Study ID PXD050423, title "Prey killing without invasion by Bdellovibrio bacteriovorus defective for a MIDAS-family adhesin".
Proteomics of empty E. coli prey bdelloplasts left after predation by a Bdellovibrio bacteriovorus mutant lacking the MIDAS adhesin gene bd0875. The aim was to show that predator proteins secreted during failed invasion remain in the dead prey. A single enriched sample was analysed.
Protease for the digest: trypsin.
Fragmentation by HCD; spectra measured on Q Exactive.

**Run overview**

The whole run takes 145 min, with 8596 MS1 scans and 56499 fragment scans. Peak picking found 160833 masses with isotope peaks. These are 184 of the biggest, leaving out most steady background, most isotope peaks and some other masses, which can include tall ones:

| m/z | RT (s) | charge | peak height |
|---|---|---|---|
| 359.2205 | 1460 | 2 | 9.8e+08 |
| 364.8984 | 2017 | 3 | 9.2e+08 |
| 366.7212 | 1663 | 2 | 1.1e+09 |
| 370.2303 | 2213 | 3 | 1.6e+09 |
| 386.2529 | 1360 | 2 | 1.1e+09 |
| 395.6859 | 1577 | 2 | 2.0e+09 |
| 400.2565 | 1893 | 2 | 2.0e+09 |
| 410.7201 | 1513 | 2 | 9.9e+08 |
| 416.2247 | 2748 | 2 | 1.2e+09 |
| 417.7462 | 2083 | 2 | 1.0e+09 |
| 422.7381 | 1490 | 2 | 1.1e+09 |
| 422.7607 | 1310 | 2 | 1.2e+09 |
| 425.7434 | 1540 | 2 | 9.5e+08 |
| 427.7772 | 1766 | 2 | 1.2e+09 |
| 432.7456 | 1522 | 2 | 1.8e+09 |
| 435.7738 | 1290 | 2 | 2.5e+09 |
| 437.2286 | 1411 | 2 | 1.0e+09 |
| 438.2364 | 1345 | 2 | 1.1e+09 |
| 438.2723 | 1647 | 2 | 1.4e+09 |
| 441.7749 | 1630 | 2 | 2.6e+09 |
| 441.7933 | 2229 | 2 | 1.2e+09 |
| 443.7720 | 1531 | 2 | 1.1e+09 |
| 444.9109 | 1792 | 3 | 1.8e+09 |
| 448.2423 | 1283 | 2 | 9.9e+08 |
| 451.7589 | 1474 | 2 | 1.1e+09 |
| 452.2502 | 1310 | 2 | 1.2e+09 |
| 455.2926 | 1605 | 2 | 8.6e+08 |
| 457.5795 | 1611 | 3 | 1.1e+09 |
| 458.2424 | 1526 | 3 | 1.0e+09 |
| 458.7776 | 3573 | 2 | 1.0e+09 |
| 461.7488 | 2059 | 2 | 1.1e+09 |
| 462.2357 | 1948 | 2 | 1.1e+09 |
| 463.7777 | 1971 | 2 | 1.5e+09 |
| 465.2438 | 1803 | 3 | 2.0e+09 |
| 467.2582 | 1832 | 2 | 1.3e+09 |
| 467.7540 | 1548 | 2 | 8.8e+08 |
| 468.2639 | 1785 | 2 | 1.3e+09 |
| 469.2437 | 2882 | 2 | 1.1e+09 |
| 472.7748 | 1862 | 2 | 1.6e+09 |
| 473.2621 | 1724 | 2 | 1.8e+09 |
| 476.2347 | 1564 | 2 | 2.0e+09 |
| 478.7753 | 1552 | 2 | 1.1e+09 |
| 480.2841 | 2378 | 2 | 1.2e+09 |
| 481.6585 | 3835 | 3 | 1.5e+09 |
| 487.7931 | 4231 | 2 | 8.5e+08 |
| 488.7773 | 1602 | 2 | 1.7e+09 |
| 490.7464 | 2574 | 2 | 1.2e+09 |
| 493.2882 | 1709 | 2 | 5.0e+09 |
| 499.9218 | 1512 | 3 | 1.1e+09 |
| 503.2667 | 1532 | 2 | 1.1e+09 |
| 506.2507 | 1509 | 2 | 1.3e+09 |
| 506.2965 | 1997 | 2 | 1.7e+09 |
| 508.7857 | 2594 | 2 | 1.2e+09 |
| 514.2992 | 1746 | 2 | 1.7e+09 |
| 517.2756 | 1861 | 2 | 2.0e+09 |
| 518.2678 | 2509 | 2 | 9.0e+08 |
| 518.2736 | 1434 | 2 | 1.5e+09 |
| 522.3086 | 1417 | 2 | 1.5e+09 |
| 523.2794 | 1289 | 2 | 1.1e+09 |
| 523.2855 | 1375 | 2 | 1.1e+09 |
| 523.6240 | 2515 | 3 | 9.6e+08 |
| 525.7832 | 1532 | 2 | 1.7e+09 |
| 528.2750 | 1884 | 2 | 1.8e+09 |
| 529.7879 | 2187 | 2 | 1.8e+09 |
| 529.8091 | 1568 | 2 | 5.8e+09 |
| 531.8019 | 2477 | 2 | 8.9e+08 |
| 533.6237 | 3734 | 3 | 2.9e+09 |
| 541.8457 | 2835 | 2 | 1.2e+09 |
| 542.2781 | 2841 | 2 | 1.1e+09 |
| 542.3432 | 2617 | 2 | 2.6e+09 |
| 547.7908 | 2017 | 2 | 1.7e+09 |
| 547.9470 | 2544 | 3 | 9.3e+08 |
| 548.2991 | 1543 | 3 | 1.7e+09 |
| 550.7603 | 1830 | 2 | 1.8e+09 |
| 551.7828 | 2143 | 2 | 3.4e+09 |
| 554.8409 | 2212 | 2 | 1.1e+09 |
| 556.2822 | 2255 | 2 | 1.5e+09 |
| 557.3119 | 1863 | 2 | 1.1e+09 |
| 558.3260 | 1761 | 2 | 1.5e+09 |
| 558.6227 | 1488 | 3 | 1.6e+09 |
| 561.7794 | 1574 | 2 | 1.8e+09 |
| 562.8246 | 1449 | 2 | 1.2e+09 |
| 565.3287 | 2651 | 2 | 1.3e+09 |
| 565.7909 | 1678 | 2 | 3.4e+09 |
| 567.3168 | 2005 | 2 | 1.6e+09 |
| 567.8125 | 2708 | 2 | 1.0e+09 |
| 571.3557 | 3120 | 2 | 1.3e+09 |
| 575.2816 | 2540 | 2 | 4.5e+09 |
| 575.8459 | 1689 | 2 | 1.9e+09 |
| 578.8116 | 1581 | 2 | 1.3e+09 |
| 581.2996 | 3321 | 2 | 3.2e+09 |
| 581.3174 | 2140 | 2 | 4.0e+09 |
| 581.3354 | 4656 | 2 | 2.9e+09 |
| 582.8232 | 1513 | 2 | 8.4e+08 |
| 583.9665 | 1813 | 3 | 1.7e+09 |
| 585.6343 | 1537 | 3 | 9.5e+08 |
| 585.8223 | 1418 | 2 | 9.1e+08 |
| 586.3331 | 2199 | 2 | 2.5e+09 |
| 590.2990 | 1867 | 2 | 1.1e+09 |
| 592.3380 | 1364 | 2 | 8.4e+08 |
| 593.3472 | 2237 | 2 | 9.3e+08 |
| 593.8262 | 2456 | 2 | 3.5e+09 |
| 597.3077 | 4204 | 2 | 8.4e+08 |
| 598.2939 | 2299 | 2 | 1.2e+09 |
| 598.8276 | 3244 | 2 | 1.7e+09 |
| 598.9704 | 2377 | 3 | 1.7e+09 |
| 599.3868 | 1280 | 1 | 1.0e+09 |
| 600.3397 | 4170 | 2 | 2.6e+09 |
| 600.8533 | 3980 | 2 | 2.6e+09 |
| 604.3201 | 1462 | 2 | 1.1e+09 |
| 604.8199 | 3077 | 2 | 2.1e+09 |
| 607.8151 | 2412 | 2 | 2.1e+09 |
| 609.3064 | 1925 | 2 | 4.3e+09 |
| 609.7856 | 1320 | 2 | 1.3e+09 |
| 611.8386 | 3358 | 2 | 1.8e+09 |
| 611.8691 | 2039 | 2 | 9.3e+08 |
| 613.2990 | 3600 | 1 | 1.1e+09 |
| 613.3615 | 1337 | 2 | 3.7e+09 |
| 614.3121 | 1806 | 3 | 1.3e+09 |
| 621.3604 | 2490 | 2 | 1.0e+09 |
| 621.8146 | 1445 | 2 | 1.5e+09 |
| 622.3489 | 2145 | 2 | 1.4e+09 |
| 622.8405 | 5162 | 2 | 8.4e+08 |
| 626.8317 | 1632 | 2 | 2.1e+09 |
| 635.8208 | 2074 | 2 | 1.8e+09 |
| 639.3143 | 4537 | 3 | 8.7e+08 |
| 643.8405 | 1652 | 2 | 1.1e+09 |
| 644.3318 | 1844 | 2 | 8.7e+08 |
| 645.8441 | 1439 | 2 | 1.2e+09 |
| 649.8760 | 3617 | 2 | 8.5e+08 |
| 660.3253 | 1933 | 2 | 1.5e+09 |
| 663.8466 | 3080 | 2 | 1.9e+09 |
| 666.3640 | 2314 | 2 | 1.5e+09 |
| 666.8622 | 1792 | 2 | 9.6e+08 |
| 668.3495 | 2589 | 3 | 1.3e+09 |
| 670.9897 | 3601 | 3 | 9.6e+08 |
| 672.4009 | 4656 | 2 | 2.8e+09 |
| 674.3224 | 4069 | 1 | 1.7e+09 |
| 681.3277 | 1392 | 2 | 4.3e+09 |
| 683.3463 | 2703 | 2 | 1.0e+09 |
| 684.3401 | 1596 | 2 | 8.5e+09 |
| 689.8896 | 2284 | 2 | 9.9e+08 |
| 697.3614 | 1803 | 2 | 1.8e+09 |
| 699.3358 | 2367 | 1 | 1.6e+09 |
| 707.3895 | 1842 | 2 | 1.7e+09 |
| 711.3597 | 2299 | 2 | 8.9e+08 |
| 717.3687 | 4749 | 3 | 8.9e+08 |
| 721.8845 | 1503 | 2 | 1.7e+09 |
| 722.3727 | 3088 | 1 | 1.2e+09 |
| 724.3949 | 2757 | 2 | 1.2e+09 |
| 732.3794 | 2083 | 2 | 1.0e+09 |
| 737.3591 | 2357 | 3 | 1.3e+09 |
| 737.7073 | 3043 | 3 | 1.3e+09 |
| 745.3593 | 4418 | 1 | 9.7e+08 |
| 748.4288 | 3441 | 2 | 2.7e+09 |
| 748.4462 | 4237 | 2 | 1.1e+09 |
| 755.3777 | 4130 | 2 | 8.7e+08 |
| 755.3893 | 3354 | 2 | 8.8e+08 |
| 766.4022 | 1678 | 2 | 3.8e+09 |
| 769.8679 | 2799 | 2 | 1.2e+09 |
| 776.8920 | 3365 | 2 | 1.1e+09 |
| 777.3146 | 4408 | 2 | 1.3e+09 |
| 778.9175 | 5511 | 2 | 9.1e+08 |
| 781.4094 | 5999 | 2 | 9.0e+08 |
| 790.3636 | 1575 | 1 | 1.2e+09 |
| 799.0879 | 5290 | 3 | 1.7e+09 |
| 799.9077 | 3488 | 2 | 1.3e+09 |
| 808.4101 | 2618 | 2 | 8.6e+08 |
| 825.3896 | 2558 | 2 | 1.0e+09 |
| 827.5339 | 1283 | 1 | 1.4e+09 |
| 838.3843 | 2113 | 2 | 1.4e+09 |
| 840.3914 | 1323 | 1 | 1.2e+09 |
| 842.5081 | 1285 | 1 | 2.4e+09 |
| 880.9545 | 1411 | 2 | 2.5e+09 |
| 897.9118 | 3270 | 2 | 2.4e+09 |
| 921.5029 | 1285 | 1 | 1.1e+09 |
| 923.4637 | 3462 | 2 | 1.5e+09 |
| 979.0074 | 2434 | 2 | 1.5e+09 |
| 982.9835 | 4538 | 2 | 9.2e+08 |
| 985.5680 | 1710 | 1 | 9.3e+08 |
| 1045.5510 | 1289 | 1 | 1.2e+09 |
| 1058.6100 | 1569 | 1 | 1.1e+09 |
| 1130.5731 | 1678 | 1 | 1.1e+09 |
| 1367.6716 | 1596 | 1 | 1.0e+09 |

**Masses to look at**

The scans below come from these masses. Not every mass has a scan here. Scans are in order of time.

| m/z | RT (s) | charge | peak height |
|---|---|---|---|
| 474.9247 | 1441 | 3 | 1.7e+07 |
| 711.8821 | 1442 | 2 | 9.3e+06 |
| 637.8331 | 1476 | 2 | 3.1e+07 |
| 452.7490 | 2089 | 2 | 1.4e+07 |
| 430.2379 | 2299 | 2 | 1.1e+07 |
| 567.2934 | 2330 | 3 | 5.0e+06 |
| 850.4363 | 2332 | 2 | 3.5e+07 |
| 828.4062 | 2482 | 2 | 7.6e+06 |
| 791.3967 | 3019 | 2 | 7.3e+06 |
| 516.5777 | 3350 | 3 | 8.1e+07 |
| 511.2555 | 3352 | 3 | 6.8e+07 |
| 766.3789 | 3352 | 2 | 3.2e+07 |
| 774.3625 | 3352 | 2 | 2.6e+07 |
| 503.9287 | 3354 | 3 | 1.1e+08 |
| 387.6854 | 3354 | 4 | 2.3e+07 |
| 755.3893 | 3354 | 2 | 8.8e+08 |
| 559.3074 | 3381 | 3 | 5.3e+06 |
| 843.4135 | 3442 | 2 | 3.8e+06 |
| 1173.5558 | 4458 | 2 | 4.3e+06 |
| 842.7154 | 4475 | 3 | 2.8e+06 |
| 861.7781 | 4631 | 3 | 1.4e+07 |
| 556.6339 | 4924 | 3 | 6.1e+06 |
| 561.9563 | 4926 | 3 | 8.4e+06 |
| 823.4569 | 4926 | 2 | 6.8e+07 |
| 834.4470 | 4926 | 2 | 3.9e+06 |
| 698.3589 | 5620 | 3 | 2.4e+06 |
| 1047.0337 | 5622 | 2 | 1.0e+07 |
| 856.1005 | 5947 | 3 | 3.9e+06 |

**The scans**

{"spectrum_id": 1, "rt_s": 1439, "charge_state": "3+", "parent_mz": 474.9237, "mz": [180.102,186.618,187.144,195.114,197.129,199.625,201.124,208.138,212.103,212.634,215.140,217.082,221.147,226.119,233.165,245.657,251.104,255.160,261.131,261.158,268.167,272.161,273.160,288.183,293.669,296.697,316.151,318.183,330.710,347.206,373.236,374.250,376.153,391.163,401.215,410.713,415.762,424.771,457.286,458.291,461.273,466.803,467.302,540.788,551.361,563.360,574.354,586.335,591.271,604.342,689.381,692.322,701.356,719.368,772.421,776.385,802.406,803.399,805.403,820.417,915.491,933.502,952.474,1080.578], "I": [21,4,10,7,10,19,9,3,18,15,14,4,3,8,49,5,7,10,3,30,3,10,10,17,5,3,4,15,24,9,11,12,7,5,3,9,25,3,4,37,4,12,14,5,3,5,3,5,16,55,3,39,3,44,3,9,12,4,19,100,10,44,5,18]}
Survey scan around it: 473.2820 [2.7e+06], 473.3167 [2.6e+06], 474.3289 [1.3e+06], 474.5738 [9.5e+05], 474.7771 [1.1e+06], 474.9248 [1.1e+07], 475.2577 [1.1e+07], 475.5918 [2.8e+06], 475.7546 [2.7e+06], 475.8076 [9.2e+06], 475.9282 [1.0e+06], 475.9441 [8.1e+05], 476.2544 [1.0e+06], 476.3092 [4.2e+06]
Possible sequences:
#1 ATGLFLTDETARK (firm)
Fragment matches: 212.103 is b3-H2O, 272.161 is internal-TGL, 293.669 is y5-H2O 2+, 318.183 is internal-GLF, 374.250 is y3, 410.713 is y7 2+, 457.286 is y4-H2O, 540.788 is y9 2+, 586.335 is y5-H2O, 604.342 is y5, 701.356 is y6-H2O, 719.368 is y6, 802.406 is y7-H2O, 803.399 is y7-NH3, 820.417 is y7, 915.491 is y8-H2O, 933.502 is y8, 1080.578 is y9

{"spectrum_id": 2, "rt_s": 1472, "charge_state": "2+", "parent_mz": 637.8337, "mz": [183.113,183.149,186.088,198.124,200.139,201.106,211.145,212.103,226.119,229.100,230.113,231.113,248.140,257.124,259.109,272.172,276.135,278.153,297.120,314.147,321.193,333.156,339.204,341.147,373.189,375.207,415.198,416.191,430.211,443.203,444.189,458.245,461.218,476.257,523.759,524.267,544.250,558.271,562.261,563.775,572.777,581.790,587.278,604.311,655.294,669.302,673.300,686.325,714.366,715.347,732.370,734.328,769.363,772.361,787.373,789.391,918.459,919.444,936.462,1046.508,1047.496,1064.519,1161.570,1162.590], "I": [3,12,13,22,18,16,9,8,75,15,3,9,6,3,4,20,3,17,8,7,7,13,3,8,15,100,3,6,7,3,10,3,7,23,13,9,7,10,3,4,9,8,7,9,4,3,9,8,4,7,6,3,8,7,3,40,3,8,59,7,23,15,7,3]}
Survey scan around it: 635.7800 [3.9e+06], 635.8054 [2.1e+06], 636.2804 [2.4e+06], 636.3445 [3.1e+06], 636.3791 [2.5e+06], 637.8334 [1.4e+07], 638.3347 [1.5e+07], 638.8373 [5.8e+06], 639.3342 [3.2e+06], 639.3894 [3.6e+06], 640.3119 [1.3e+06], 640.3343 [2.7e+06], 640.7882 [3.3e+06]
Possible sequences:
#1 IPQFGQQTPMK (firm)
Fragment matches: 183.149 is a2, 186.088 is internal-GQ, 198.124 is internal-PQ-CO, 201.106 is internal-PM-CO, 211.145 is b2, 212.103 is internal-QT-H2O, 226.119 is internal-PQ, 229.100 is internal-PM, 230.113 is internal-QT, 248.140 is internal-QF-CO, 257.124 is internal-QQ, 276.135 is internal-QF, 278.153 is y2, 314.147 is internal-GQQ, 321.193 is b3-H2O, 333.156 is internal-QFG, 339.204 is b3, 373.189 is internal-PQF, 375.207 is y3, 430.211 is internal-PQFG, 458.245 is y4-H2O, 461.218 is internal-QFGQ, 476.257 is y4, 523.759 is y9-H2O 2+, 558.271 is internal-PQFGQ, 572.777 is y10-NH3 2+, 587.278 is y5-NH3, 604.311 is y5, 686.325 is internal-PQFGQQ, 714.366 is y6-H2O, 715.347 is y6-NH3, 732.370 is y6, 772.361 is y7-NH3, 789.391 is y7, 918.459 is y8-H2O, 919.444 is y8-NH3, 936.462 is y8, 1046.508 is y9-H2O, 1047.496 is y9-NH3, 1064.519 is y9, 1161.570 is y10

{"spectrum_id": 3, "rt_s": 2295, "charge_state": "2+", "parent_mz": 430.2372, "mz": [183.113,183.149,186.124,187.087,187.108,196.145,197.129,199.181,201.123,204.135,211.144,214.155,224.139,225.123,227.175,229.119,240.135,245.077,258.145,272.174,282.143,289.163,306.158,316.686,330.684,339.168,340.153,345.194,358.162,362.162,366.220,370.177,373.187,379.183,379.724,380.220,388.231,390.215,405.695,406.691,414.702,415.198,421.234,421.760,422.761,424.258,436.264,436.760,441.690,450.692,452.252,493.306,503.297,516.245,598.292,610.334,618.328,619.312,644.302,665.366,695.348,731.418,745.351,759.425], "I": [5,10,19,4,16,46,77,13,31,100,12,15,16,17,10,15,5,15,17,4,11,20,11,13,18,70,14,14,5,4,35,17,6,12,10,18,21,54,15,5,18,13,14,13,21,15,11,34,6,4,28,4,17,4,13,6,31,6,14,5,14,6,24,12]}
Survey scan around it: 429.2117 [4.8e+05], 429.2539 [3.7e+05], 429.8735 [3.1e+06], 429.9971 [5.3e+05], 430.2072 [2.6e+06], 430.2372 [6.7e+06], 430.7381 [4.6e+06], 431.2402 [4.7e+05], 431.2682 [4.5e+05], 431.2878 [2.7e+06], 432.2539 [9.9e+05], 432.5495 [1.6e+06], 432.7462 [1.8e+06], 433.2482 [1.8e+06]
Possible sequences:
#1 QLDLWGK (good)
Fragment matches: 186.124 is y2-H2O, 187.108 is y2-NH3, 204.135 is y2, 214.155 is a2, 224.139 is b2-H2O, 225.123 is b2-NH3, 339.168 is b3-H2O, 340.153 is b3-NH3, 373.187 is y3-NH3, 390.215 is y3, 415.198 is internal-DLW, 421.234 is precursor-H2O 2+, 452.252 is b4-H2O, 503.297 is y4, 618.328 is y5, 695.348 is b6-H2O, 731.418 is y6

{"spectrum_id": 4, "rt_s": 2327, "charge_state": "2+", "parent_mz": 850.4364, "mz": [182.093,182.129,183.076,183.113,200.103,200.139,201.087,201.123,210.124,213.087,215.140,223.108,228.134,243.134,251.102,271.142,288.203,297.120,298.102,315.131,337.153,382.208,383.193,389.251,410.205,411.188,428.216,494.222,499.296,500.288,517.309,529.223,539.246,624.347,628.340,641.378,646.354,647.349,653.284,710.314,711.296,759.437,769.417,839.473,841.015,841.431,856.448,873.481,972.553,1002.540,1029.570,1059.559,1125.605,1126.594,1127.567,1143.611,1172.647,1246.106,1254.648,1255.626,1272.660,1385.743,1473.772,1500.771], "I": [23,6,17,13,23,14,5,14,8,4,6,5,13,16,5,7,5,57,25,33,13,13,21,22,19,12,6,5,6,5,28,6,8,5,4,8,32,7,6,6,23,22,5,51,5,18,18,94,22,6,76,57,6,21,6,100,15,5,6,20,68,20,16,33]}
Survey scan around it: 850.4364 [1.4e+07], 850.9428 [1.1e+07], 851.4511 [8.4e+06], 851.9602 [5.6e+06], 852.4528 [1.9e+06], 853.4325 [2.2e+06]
Possible sequences:
#1 QADLENGVNLEQTIR (firm)
Fragment matches: 182.093 is b2-H2O, 183.076 is b2-NH3, 200.103 is b2, 200.139 is internal-NL-CO, 215.140 is internal-TI, 228.134 is internal-NL, 243.134 is internal-LE, 271.142 is internal-NGV, 288.203 is y2, 297.120 is b3-H2O, 298.102 is b3-NH3, 315.131 is b3, 389.251 is y3, 410.205 is b4-H2O, 411.188 is b4-NH3, 428.216 is b4, 499.296 is y4-H2O, 500.288 is y4-NH3, 517.309 is y4, 539.246 is b5-H2O, 628.340 is y5-H2O, 646.354 is y5, 653.284 is b6-H2O, 710.314 is b7-H2O, 711.296 is b7-NH3, 759.437 is y6, 841.431 is precursor-H2O 2+, 856.448 is y7-NH3, 873.481 is y7, 972.553 is y8, 1029.570 is y9, 1125.605 is y10-H2O, 1126.594 is y10-NH3, 1143.611 is y10, 1254.648 is y11-H2O, 1255.626 is y11-NH3, 1272.660 is y11, 1385.743 is y12, 1500.771 is y13

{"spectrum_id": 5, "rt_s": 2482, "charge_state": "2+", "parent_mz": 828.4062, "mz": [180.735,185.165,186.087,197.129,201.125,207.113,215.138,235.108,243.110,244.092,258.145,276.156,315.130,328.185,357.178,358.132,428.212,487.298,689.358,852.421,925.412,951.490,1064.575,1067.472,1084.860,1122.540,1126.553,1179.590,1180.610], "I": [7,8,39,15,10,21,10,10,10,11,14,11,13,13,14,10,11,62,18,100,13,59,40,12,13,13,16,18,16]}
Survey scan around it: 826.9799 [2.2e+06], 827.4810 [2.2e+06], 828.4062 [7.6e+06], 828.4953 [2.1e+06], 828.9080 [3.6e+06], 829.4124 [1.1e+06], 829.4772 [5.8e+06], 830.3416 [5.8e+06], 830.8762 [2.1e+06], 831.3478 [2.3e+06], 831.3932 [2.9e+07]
Possible sequences:
#1 YANQDLVYSDLAAGR (firm)
Fragment matches: 186.087 is internal-AN, 207.113 is a2, 235.108 is b2, 243.110 is internal-NQ, 244.092 is internal-QD, 328.185 is internal-DLV, 357.178 is internal-QDL, 487.298 is y5, 689.358 is y7, 852.421 is y8, 951.490 is y9, 1064.575 is y10

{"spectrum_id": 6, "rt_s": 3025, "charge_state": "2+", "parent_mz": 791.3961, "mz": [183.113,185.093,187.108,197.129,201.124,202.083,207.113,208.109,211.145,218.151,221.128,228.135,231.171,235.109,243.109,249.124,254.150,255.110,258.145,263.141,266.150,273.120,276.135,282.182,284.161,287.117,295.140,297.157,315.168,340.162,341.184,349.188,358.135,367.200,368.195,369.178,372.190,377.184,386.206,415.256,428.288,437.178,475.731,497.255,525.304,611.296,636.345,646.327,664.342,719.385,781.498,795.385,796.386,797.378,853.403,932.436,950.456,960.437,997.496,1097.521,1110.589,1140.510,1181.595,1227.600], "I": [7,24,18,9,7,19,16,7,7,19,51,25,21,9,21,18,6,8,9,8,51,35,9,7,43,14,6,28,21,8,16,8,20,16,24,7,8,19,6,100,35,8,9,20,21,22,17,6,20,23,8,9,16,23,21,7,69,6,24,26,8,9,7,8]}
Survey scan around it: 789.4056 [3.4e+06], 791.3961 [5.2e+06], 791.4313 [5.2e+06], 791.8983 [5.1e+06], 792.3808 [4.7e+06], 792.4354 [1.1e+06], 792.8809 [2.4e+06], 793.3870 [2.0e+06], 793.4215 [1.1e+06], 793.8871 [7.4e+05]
Possible sequences:
#1 LNSAVFPGGQGGPLMH (firm)
Fragment matches: 228.135 is b2, 243.109 is internal-GGQ, 255.110 is internal-NSA-H2O, 258.145 is internal-SAV, 273.120 is internal-NSA, 287.117 is y2, 297.157 is b3-H2O, 315.168 is b3, 340.162 is internal-PGGQ, 368.195 is b4-H2O, 369.178 is b4-NH3, 372.190 is internal-NSAV, 386.206 is b4, 475.731 is y10 2+, 497.255 is y4, 611.296 is y6, 796.386 is y8, 853.403 is y9, 950.456 is y10, 1097.521 is y11

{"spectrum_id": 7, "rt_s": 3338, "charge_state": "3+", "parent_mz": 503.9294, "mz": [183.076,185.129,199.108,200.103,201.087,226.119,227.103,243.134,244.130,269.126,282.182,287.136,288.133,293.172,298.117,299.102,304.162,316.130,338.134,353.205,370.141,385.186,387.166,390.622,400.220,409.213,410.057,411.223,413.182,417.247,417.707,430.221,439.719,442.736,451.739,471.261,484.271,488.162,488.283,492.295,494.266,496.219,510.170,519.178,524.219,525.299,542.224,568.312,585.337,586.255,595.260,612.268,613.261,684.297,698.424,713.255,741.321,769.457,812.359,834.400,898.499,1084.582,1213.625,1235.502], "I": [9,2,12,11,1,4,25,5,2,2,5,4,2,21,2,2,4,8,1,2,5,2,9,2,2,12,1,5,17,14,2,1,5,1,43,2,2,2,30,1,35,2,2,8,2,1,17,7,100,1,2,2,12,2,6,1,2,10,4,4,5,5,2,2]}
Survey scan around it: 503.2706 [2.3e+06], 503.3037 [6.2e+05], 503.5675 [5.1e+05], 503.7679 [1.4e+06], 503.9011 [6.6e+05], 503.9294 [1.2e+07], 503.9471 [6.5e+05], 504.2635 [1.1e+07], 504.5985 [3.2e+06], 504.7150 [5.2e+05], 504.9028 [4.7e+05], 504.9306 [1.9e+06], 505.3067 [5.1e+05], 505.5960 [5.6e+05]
Possible sequences:
#1 AQPEWEALPAIER (firm)
Fragment matches: 183.076 is b2-NH3, 185.129 is internal-AL, 199.108 is internal-PE-CO, 200.103 is b2, 201.087 is internal-EA, 226.119 is internal-QP, 227.103 is internal-PE, 243.134 is internal-IE, 282.182 is internal-ALP, 287.136 is y2-NH3, 288.133 is internal-EW-CO, 293.172 is y5 2+, 298.117 is internal-EW-H2O, 304.162 is y2, 316.130 is internal-EW, 387.166 is internal-WEA, 400.220 is y3-NH3, 411.223 is internal-EALP, 413.182 is internal-PEW, 417.247 is y3, 471.261 is y4-NH3, 488.283 is y4, 542.224 is internal-PEWE, 568.312 is y5-NH3, 585.337 is y5, 613.261 is internal-PEWEA, 698.424 is y6, 741.321 is b6, 769.457 is y7, 812.359 is b7, 898.499 is y8, 1084.582 is y9, 1213.625 is y10

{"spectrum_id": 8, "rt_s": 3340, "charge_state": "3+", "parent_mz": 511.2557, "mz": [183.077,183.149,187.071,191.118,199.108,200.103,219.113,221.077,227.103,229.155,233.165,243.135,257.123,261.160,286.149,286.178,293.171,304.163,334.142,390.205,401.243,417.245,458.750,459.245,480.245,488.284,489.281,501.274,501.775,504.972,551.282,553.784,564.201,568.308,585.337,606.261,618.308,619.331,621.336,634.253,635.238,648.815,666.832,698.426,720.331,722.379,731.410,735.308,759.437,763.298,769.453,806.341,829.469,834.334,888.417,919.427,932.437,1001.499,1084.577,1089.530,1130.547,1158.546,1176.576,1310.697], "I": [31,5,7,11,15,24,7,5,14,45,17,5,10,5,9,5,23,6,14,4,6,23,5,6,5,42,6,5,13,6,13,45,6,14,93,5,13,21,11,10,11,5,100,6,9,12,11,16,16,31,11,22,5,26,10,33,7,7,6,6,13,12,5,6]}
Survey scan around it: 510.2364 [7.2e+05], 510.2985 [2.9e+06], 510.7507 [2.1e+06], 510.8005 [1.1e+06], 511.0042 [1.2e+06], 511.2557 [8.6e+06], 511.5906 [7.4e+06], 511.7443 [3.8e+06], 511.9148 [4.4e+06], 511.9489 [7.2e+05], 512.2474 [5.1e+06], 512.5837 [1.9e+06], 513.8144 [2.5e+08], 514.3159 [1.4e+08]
Against scan 7, the neutral mass is about 21.98 Da heavier. Shared peaks include scan 7's y2, y3, y4, y5, y5 2+, y6, y7 and y9. Shifted by that mass: scan 7's b6 to 763.298, b7 to 834.334.
Possible sequences:
#1 AQPEWEALPAIER plus a sodium ion in place of a proton (+21.982 Da), site not determined (good)
Fragment matches: 183.077 is b2-NH3, 200.103 is b2, 243.135 is internal-IE, 286.149 is y2-H2O, 293.171 is y5 2+, 304.163 is y2, 417.245 is y3, 488.284 is y4, 568.308 is y5-NH3, 585.337 is y5, 606.261 is a5, 618.308 is y10 2+, 634.253 is b5, 666.832 is y11 2+, 698.426 is y6, 735.308 is a6, 763.298 is b6, 769.453 is y7, 806.341 is a7, 834.334 is b7, 1084.577 is y9

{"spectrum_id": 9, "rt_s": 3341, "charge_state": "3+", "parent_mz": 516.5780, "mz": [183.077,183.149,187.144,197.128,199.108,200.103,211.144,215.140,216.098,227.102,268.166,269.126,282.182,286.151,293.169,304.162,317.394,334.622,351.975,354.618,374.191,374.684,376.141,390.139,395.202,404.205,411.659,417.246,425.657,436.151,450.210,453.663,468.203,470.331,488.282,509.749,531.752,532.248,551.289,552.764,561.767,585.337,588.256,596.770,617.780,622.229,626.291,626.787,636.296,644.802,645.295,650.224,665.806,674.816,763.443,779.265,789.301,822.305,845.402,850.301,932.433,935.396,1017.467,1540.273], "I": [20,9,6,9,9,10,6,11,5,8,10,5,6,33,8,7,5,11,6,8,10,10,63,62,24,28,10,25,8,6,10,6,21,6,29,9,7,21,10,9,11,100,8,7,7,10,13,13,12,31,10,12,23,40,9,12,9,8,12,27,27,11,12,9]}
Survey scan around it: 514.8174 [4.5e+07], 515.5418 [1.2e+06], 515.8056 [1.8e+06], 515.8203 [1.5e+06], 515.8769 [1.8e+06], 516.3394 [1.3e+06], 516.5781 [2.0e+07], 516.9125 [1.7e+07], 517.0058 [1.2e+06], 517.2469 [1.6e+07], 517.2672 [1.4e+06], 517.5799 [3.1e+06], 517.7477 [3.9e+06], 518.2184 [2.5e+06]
Relative to scan 7, this peptide measures about 37.95 Da heavier. The peaks in common include that scan's b2, y2, y3, y4, y5 and y5 2+. Shifted by that mass: that scan's b6 to 779.265, b7 to 850.301.
Possible sequences:
#1 AQPEWEALPAIER + a calcium ion in place of two protons (+37.947 Da) (site open) (good)
Fragment matches: 183.077 is b2-NH3, 200.103 is b2, 282.182 is internal-ALP, 286.151 is y2-H2O, 293.169 is y5 2+, 304.162 is y2, 417.246 is y3, 450.210 is y11 3+, 488.282 is y4, 552.764 is y9-H2O 2+, 561.767 is y9 2+, 585.337 is y5, 617.780 is y10-NH3 2+, 626.291 is y10 2+, 626.787 is y10 2+ isotope, 665.806 is y11-H2O 2+, 674.816 is y11 2+, 779.265 is b6, 822.305 is a7, 850.301 is b7

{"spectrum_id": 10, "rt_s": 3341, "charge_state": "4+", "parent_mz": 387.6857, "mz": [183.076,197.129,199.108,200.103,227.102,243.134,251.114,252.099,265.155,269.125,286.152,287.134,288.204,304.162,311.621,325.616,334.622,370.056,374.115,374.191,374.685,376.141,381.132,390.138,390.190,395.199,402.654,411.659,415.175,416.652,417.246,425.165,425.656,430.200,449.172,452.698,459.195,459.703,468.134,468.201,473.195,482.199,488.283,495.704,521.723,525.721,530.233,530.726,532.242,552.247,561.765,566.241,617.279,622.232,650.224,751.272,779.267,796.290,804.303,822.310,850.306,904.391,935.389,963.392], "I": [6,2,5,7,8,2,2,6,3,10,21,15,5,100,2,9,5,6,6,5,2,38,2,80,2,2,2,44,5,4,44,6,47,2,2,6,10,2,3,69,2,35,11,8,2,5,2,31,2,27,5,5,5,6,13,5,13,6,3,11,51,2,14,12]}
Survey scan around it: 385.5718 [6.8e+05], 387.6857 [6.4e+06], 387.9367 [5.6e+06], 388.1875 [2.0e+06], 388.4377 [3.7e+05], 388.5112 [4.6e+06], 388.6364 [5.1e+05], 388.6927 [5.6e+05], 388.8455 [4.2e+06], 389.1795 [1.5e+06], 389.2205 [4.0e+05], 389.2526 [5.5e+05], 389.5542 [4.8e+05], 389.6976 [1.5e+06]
The same neutral mass as scan 9, at another charge and at about the same time. A modification may sit on another residue here, which would move the fragments between the two sites. The peaks in common include that scan's b2, b6, b7, y2, y3 and y4.
Possible sequences:
#1 AQPEWEALPAIER with a calcium ion in place of two protons (+37.947 Da); the site is not settled (good)
Fragment matches: 183.076 is b2-NH3, 200.103 is b2, 286.152 is y2-H2O, 287.134 is y2-NH3, 304.162 is y2, 417.246 is y3, 488.283 is y4, 617.279 is y10-H2O 2+, 622.232 is a5, 650.224 is b5, 751.272 is a6, 779.267 is b6, 822.310 is a7, 850.306 is b7, 935.389 is a8, 963.392 is b8

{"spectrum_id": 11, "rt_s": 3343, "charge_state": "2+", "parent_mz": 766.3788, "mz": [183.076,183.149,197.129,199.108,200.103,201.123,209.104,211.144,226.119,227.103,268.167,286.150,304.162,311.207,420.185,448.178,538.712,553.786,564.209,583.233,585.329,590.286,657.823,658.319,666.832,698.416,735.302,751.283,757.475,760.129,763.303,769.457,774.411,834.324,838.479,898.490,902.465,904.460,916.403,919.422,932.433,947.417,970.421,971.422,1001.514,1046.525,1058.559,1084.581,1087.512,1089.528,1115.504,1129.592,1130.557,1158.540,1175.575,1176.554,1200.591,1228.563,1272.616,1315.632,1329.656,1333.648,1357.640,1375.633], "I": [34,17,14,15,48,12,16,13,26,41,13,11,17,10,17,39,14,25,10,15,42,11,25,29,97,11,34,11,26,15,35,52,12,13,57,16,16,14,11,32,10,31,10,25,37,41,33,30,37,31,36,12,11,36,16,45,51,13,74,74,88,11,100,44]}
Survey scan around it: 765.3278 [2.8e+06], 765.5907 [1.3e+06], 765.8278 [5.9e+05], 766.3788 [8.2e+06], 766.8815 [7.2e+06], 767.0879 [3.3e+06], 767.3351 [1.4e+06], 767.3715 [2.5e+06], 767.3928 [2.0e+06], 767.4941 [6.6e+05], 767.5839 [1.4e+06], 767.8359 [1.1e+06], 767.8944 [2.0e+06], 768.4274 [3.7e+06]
The same neutral mass as scan 8, in a different charge state and at about the same time. Shared peaks include scan 8's b6, b7, y2, y5, y6, y7, y9 and y11 2+.
Possible sequences:
#1 AQPEWEALPAIER + a sodium ion in place of a proton (+21.982 Da) (site open) (good)
Fragment matches: 183.076 is b2-NH3, 200.103 is b2, 286.150 is y2-H2O, 304.162 is y2, 420.185 is a4, 448.178 is b4, 585.329 is y5, 657.823 is y11-H2O 2+, 658.319 is y11-NH3 2+, 666.832 is y11 2+, 698.416 is y6, 735.302 is a6, 763.303 is b6, 769.457 is y7, 834.324 is b7, 898.490 is y8, 919.422 is a8, 947.417 is b8, 1084.581 is y9, 1087.512 is a10, 1115.504 is b10, 1315.632 is y11-NH3, 1357.640 is b12

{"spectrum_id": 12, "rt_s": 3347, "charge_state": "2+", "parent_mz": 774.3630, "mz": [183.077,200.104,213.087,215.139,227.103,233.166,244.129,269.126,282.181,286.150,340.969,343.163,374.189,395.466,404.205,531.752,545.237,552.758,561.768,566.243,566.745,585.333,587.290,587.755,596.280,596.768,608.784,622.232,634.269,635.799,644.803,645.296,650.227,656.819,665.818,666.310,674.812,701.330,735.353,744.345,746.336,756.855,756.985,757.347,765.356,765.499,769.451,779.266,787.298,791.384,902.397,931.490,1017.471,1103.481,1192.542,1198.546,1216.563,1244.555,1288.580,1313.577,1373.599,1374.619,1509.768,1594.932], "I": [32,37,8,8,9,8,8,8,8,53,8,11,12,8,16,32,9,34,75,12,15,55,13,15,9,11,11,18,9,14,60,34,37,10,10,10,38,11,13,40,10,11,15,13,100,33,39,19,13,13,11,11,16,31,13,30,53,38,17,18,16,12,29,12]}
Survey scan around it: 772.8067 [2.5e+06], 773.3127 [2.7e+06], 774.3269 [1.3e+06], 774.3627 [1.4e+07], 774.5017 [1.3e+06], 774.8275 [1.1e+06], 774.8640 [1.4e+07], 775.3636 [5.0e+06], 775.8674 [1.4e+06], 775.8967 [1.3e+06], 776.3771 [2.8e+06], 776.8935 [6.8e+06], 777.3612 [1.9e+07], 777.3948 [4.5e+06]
The same neutral mass as scan 9, at another charge and at about the same time. A modification may sit on another residue here, which would move the fragments between the two sites. The peaks in common include scan 9's b2, b6, y5 and y11 2+.
Possible sequences:
#1 AQPEWEALPAIER and a calcium ion in place of two protons (+37.947 Da), position not fixed by the fragments (good)
Fragment matches: 183.077 is b2-NH3, 200.104 is b2, 282.181 is internal-ALP, 286.150 is y2-H2O, 585.333 is y5, 622.232 is a5, 650.227 is b5, 665.818 is y11-H2O 2+, 666.310 is y11-NH3 2+, 674.812 is y11 2+, 765.356 is precursor-H2O 2+, 769.451 is y7, 779.266 is b6, 1216.563 is a11, 1244.555 is b11, 1373.599 is b12

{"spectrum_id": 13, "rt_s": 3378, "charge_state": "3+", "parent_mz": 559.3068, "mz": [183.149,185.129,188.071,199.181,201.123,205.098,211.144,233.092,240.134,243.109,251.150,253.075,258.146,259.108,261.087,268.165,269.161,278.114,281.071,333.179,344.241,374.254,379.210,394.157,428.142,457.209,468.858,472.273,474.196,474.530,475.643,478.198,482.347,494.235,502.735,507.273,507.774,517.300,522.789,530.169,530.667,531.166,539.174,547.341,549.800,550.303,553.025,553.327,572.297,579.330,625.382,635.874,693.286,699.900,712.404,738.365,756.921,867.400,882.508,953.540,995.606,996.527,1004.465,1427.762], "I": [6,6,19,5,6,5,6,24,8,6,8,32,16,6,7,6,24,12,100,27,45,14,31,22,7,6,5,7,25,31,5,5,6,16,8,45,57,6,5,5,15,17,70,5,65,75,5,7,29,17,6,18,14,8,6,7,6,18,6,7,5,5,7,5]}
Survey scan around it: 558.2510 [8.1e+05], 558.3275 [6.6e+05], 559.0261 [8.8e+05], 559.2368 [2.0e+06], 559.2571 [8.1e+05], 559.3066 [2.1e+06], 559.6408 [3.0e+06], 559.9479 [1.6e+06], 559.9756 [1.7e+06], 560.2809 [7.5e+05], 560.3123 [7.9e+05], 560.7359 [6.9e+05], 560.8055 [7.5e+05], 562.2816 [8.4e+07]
Possible sequences:
#1 YNQLIRIEEALGEK (firm)
Fragment matches: 258.146 is y2-H2O, 261.087 is b2-NH3, 278.114 is b2, 333.179 is y3, 507.273 is b8-NH3 2+, 507.774 is b8-NH3 2+ isotope, 517.300 is y5, 522.789 is y9 2+, 579.330 is y10 2+, 635.874 is y11 2+, 699.900 is y12 2+, 756.921 is y13 2+

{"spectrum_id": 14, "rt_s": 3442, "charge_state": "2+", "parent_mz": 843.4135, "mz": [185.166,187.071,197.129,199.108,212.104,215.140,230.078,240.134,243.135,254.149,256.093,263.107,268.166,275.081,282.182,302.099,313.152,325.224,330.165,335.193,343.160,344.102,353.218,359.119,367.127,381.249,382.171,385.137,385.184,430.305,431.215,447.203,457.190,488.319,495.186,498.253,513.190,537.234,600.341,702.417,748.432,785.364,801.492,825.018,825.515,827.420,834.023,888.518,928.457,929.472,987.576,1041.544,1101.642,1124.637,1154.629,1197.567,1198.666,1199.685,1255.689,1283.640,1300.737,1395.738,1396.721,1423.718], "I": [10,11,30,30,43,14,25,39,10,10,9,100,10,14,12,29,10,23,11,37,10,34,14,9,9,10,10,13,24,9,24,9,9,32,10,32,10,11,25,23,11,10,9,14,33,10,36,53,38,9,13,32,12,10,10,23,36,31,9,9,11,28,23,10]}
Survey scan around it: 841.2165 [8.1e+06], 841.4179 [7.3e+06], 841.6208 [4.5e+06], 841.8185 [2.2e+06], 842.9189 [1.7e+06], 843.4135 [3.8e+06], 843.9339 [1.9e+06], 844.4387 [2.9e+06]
Possible sequences: unidentified

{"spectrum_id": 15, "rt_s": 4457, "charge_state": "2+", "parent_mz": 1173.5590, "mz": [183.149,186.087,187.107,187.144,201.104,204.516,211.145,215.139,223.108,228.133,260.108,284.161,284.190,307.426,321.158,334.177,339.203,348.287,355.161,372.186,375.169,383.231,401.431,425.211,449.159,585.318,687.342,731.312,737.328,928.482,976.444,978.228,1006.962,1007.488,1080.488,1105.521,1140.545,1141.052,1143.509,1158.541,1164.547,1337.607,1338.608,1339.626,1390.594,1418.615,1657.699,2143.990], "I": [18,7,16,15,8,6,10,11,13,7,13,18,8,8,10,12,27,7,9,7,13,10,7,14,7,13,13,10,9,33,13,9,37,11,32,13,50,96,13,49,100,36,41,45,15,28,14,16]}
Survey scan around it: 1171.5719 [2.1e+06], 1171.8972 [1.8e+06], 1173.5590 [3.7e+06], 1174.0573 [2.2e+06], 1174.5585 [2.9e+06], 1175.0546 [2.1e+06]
Possible sequences:
#1 SVFPIQSYSGNSELQYVSYR with a sodium ion in place of a proton (+21.982 Da) (unlocalised) (tentative)
Fragment matches: 187.107 is b2, 321.158 is y2-NH3, 334.177 is b3, 339.203 is internal-PIQ, 425.211 is y3, 687.342 is y5, 928.482 is y7, 1006.962 is y17 2+, 1080.488 is y18 2+, 1164.547 is precursor-H2O 2+, 1337.607 is y11, 1338.608 is y11 isotope, 1418.615 is b13, 1657.699 is y14-NH3

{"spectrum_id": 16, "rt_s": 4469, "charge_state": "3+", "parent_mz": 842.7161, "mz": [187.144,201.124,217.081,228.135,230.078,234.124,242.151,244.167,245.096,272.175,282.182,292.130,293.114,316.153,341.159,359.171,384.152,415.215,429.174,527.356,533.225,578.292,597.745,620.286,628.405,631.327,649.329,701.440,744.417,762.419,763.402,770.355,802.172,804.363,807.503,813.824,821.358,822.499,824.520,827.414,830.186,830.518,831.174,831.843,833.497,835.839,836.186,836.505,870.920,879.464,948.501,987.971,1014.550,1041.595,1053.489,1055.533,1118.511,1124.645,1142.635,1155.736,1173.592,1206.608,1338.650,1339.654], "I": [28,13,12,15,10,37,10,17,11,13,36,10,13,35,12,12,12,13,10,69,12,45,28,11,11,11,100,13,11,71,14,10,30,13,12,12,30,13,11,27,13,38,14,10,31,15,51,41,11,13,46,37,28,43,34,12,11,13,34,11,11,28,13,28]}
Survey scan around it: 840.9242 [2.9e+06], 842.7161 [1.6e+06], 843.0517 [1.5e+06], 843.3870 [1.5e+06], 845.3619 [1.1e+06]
Possible sequences:
#1 GAYEMAYSQQENALWLATSQSR with a sodium ion in place of a proton (+21.982 Da) (unlocalised) (tentative)
Fragment matches: 292.130 is b3, 578.292 is y5, 631.327 is y6-H2O, 649.329 is y6, 762.419 is y7, 827.414 is y14 2+, 870.920 is y15 2+, 948.501 is y8, 987.971 is y17 2+, 1053.489 is y18 2+

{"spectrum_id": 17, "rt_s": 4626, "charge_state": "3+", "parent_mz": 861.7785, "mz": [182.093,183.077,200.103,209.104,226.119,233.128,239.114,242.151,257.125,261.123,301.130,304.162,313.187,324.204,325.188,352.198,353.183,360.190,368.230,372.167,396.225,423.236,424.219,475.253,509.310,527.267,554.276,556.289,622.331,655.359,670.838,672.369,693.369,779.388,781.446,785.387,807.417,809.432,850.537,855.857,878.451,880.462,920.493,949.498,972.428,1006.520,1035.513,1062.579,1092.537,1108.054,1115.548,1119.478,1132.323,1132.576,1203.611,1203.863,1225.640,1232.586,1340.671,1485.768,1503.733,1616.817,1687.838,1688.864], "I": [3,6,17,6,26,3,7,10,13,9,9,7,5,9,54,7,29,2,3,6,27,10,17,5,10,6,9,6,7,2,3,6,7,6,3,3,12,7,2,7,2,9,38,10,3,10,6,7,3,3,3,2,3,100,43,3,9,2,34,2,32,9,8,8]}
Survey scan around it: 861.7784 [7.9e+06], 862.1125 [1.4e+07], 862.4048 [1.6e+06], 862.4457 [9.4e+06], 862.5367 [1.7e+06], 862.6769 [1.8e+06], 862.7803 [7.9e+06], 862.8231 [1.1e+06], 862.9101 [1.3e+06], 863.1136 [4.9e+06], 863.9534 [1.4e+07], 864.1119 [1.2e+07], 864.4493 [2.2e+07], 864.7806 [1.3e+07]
Possible sequences:
#1 QAGIAMPQVAIYHAPDINAFATGAR (firm)
Fragment matches: 182.093 is b2-H2O, 183.077 is b2-NH3, 200.103 is b2, 209.104 is internal-HA, 226.119 is internal-PQ, 239.114 is b3-H2O, 242.151 is internal-AGI, 257.125 is b3, 301.130 is internal-YH, 313.187 is internal-AGIA, 325.188 is internal-PQV, 352.198 is b4-H2O, 353.183 is b4-NH3, 372.167 is internal-YHA, 396.225 is internal-PQVA, 423.236 is b5-H2O, 424.219 is b5-NH3, 509.310 is internal-PQVAI, 554.276 is b6-H2O, 622.331 is y6, 670.838 is y13 2+, 672.369 is internal-PQVAIY, 693.369 is y7, 779.388 is b8-H2O, 807.417 is y8, 878.451 is b9-H2O, 920.493 is y9, 949.498 is b10-H2O, 1006.520 is y19 2+, 1035.513 is y10, 1062.579 is b11-H2O, 1115.548 is y11-NH3, 1132.576 is y11, 1203.611 is y12, 1225.640 is b12-H2O, 1340.671 is y13, 1503.733 is y14, 1616.817 is y15

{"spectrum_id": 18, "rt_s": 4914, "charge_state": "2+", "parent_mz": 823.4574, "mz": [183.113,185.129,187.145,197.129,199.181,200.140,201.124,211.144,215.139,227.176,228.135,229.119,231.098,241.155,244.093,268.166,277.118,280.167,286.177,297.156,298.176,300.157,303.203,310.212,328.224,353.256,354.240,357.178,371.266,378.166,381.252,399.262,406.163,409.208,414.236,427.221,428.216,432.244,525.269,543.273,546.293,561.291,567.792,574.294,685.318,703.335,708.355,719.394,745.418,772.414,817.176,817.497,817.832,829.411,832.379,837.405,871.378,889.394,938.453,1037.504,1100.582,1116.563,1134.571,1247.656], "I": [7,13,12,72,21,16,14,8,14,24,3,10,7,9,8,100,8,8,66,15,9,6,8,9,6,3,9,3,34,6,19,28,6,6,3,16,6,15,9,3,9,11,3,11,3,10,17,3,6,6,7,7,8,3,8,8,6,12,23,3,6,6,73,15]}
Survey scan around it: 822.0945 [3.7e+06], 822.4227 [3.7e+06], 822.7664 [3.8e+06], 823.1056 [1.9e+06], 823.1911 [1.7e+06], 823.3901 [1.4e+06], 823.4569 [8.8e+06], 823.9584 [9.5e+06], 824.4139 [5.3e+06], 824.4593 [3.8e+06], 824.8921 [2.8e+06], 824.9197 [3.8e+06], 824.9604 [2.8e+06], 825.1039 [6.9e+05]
Possible sequences:
#1 ITAILPVTEFEEGVK (firm)
Fragment matches: 183.113 is internal-VT-H2O, 185.129 is internal-AI, 187.145 is a2, 197.129 is b2-H2O, 199.181 is internal-IL-CO, 201.124 is internal-VT, 211.144 is internal-LP, 215.139 is b2, 227.176 is internal-IL, 231.098 is internal-TE, 268.166 is b3-H2O, 277.118 is internal-EF, 280.167 is internal-PVT-H2O, 286.177 is b3, 298.176 is internal-PVT, 303.203 is y3, 310.212 is internal-LPV, 371.266 is a4, 378.166 is internal-TEF, 381.252 is b4-H2O, 399.262 is b4, 406.163 is internal-EFE, 414.236 is y4-H2O, 427.221 is internal-PVTE, 432.244 is y4, 543.273 is y5-H2O, 561.291 is y5, 567.792 is y10 2+, 703.335 is internal-PVTEFE, 708.355 is y6, 837.405 is y7, 938.453 is y8, 1037.504 is y9, 1116.563 is y10-H2O, 1134.571 is y10, 1247.656 is y11

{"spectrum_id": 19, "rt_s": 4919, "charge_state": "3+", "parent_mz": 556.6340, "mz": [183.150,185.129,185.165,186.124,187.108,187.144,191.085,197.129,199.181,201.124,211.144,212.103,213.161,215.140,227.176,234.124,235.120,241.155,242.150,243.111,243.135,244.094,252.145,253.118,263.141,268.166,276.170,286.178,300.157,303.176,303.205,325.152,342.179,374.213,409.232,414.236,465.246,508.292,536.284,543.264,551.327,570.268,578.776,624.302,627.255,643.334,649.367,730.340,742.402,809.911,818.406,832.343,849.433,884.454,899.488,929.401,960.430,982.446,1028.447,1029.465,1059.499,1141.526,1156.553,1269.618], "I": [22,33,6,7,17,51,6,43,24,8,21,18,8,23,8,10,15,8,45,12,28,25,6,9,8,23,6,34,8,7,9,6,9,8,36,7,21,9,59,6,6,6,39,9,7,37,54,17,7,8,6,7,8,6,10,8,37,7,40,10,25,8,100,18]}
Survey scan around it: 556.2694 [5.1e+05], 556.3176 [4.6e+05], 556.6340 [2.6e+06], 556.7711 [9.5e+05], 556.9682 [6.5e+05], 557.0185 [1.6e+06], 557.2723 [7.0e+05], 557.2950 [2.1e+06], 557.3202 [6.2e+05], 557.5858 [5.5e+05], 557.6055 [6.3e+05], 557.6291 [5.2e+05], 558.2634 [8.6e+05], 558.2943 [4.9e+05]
Compared with scan 18, this peptide measures about 21.98 Da heavier. Recurring here: that scan's b2, b3 and y3. Moved by the same mass, divided by the ion's charge: that scan's y6 to 730.340, y8 to 960.430, y9 to 1059.499, y10 to 1156.553, y10 2+ to 578.776.
Possible sequences:
#1 ITAILPVTEFEEGVK, carrying a sodium ion in place of a proton (+21.982 Da) at an undetermined site (good)
Fragment matches: 187.144 is a2, 197.129 is b2-H2O, 215.140 is b2, 268.166 is b3-H2O, 286.178 is b3, 303.205 is y3, 414.236 is y4-H2O, 570.268 is y10-NH3 2+, 578.776 is y10 2+, 730.340 is y6, 960.430 is y8, 1059.499 is y9, 1156.553 is y10

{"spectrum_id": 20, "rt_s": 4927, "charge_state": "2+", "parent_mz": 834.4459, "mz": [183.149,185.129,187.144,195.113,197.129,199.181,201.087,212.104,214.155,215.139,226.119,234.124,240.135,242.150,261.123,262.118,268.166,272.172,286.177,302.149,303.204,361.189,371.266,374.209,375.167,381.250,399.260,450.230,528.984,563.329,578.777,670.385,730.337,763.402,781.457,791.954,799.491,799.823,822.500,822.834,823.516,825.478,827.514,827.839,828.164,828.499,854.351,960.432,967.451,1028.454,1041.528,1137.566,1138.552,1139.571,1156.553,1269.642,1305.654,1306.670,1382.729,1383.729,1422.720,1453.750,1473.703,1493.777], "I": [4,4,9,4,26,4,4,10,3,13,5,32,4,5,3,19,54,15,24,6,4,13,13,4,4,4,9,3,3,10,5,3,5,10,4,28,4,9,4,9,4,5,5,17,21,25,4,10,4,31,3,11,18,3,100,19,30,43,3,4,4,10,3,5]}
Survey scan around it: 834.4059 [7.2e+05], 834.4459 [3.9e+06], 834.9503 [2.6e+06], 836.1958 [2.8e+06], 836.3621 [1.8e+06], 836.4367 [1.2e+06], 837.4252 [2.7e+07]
The same neutral mass as scan 19, at another charge and at about the same time. The peaks in common include that scan's b2, b3, y3, y6, y8, y10 and y10 2+.
Possible sequences:
#1 ITAILPVTEFEEGVK with a sodium ion in place of a proton (+21.982 Da); the site is not settled (good)
Fragment matches: 185.129 is internal-AI, 187.144 is a2, 197.129 is b2-H2O, 215.139 is b2, 268.166 is b3-H2O, 286.177 is b3, 303.204 is y3, 371.266 is a4, 381.250 is b4-H2O, 399.260 is b4, 578.777 is y10 2+, 730.337 is y6, 960.432 is y8, 1138.552 is y10-H2O, 1156.553 is y10, 1269.642 is y11, 1382.729 is y12, 1383.729 is y12 isotope, 1422.720 is b13, 1453.750 is y13

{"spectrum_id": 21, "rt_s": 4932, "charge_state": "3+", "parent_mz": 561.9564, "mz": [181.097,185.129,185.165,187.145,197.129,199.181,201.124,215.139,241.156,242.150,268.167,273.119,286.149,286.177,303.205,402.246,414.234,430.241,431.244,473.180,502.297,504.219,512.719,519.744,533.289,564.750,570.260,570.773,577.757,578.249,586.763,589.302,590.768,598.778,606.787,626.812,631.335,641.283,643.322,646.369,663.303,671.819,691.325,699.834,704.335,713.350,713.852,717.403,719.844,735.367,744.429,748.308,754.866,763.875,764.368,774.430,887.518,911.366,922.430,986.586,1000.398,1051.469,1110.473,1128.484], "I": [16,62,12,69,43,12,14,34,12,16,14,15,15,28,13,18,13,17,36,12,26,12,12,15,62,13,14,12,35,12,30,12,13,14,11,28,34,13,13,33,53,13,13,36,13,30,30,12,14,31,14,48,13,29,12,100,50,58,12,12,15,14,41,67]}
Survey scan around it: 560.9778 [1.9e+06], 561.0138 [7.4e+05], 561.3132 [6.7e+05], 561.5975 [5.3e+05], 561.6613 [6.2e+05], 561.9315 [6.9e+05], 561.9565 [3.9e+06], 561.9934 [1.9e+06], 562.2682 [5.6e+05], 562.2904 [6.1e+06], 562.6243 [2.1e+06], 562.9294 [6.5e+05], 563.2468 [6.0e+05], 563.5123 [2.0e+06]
Possible sequences: no reliable match

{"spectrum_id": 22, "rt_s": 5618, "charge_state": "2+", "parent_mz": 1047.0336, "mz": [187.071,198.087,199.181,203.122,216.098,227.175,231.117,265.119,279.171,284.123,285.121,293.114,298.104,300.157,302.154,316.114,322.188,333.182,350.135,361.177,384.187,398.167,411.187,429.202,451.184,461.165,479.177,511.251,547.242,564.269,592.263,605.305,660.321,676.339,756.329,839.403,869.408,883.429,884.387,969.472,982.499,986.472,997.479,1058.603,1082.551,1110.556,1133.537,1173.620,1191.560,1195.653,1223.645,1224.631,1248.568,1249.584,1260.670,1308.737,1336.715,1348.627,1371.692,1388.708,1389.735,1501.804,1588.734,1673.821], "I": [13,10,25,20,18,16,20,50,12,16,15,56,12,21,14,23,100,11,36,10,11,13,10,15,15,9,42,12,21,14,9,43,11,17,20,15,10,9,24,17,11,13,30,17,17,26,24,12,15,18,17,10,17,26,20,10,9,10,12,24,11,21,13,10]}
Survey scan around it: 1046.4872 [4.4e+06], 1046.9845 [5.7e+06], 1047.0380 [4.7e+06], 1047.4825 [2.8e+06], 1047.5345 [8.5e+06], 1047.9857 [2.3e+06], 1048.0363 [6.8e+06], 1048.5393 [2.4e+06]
Possible sequences:
#1 YEGEIIQSDRPGENILLF (firm)
Fragment matches: 265.119 is a2, 279.171 is y2, 284.123 is internal-PGE, 293.114 is b2, 298.104 is internal-EGE-H2O, 300.157 is internal-GEI, 316.114 is internal-EGE, 350.135 is b3, 398.167 is internal-PGEN, 429.202 is internal-EGEI, 451.184 is a4, 461.165 is b4-H2O, 479.177 is b4, 511.251 is internal-PGENI, 564.269 is a5, 592.263 is b5, 1058.603 is y9, 1173.620 is y10, 1191.560 is b10, 1260.670 is y11, 1371.692 is y12-NH3, 1388.708 is y12, 1501.804 is y13, 1588.734 is b14

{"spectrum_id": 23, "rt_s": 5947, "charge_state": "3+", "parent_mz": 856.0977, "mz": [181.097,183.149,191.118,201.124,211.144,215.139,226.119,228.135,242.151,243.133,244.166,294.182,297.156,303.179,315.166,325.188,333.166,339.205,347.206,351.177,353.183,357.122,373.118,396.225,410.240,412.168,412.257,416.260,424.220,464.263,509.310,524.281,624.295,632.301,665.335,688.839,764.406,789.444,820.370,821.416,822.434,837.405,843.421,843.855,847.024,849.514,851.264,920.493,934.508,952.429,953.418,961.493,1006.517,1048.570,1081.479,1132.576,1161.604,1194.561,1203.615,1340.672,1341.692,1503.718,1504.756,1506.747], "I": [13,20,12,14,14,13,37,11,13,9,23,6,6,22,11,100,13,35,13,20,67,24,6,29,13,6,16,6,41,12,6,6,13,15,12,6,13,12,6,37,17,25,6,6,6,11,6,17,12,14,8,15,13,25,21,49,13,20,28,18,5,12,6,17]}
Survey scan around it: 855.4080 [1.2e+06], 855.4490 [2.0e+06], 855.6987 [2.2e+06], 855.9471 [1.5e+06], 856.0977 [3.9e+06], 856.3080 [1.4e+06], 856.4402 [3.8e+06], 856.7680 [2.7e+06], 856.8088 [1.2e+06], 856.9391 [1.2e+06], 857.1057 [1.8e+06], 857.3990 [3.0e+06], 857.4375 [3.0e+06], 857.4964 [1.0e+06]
Compared with scan 17, the neutral mass is about 17.04 Da lighter. Shared peaks include scan 17's y9, y11, y12, y13, y14 and y19 2+.
Possible sequences:
#1 [Gln->pyro-Glu]-QAGIAMPQVAIYHAPDINAFATGAR (good)
Fragment matches: 242.151 is internal-AGI, 303.179 is y3, 325.188 is a4, 353.183 is b4, 396.225 is a5, 412.257 is internal-QVAI, 424.220 is b5, 509.310 is internal-PQVAI, 920.493 is y9, 1006.517 is y19 2+, 1132.576 is y11, 1203.615 is y12, 1340.672 is y13, 1503.718 is y14

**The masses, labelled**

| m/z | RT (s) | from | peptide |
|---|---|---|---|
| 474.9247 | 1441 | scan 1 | ATGLFLTDETARK |
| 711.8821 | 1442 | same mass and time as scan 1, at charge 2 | ATGLFLTDETARK |
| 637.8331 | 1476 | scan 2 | IPQFGQQTPMK |
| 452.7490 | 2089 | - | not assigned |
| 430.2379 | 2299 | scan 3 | QLDLWGK |
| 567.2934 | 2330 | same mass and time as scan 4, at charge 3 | QADLENGVNLEQTIR |
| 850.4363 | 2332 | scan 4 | QADLENGVNLEQTIR |
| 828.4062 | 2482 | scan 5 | YANQDLVYSDLAAGR |
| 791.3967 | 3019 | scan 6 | LNSAVFPGGQGGPLMH |
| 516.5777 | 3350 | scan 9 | AQPEWEALPAIER plus a calcium ion in place of two protons (+37.947 Da), site not determined |
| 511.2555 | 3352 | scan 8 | AQPEWEALPAIER and a sodium ion in place of a proton (+21.982 Da), position not fixed by the fragments |
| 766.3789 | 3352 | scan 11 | AQPEWEALPAIER, carrying a sodium ion in place of a proton (+21.982 Da) at an undetermined site |
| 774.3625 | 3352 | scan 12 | AQPEWEALPAIER with a calcium ion in place of two protons (+37.947 Da); the site is not settled |
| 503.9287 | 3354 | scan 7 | AQPEWEALPAIER |
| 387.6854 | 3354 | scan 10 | AQPEWEALPAIER + a calcium ion in place of two protons (+37.947 Da) (site open) |
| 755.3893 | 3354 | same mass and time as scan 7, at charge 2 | AQPEWEALPAIER |
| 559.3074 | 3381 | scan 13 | YNQLIRIEEALGEK |
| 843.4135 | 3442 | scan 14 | not assigned |
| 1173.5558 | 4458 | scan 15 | SVFPIQSYSGNSELQYVSYR + a sodium ion in place of a proton (+21.982 Da) (site open) (only a guess) |
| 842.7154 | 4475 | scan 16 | GAYEMAYSQQENALWLATSQSR plus a sodium ion in place of a proton (+21.982 Da), site not determined (only a guess) |
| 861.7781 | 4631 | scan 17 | QAGIAMPQVAIYHAPDINAFATGAR |
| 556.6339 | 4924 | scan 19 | ITAILPVTEFEEGVK with a sodium ion in place of a proton (+21.982 Da) (unlocalised) |
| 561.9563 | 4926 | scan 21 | not assigned |
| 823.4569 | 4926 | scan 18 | ITAILPVTEFEEGVK |
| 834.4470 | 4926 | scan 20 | ITAILPVTEFEEGVK plus a sodium ion in place of a proton (+21.982 Da), site not determined |
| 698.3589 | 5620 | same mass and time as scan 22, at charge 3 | YEGEIIQSDRPGENILLF |
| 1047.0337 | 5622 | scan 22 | YEGEIIQSDRPGENILLF |
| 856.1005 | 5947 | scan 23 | [Gln->pyro-Glu]-QAGIAMPQVAIYHAPDINAFATGAR |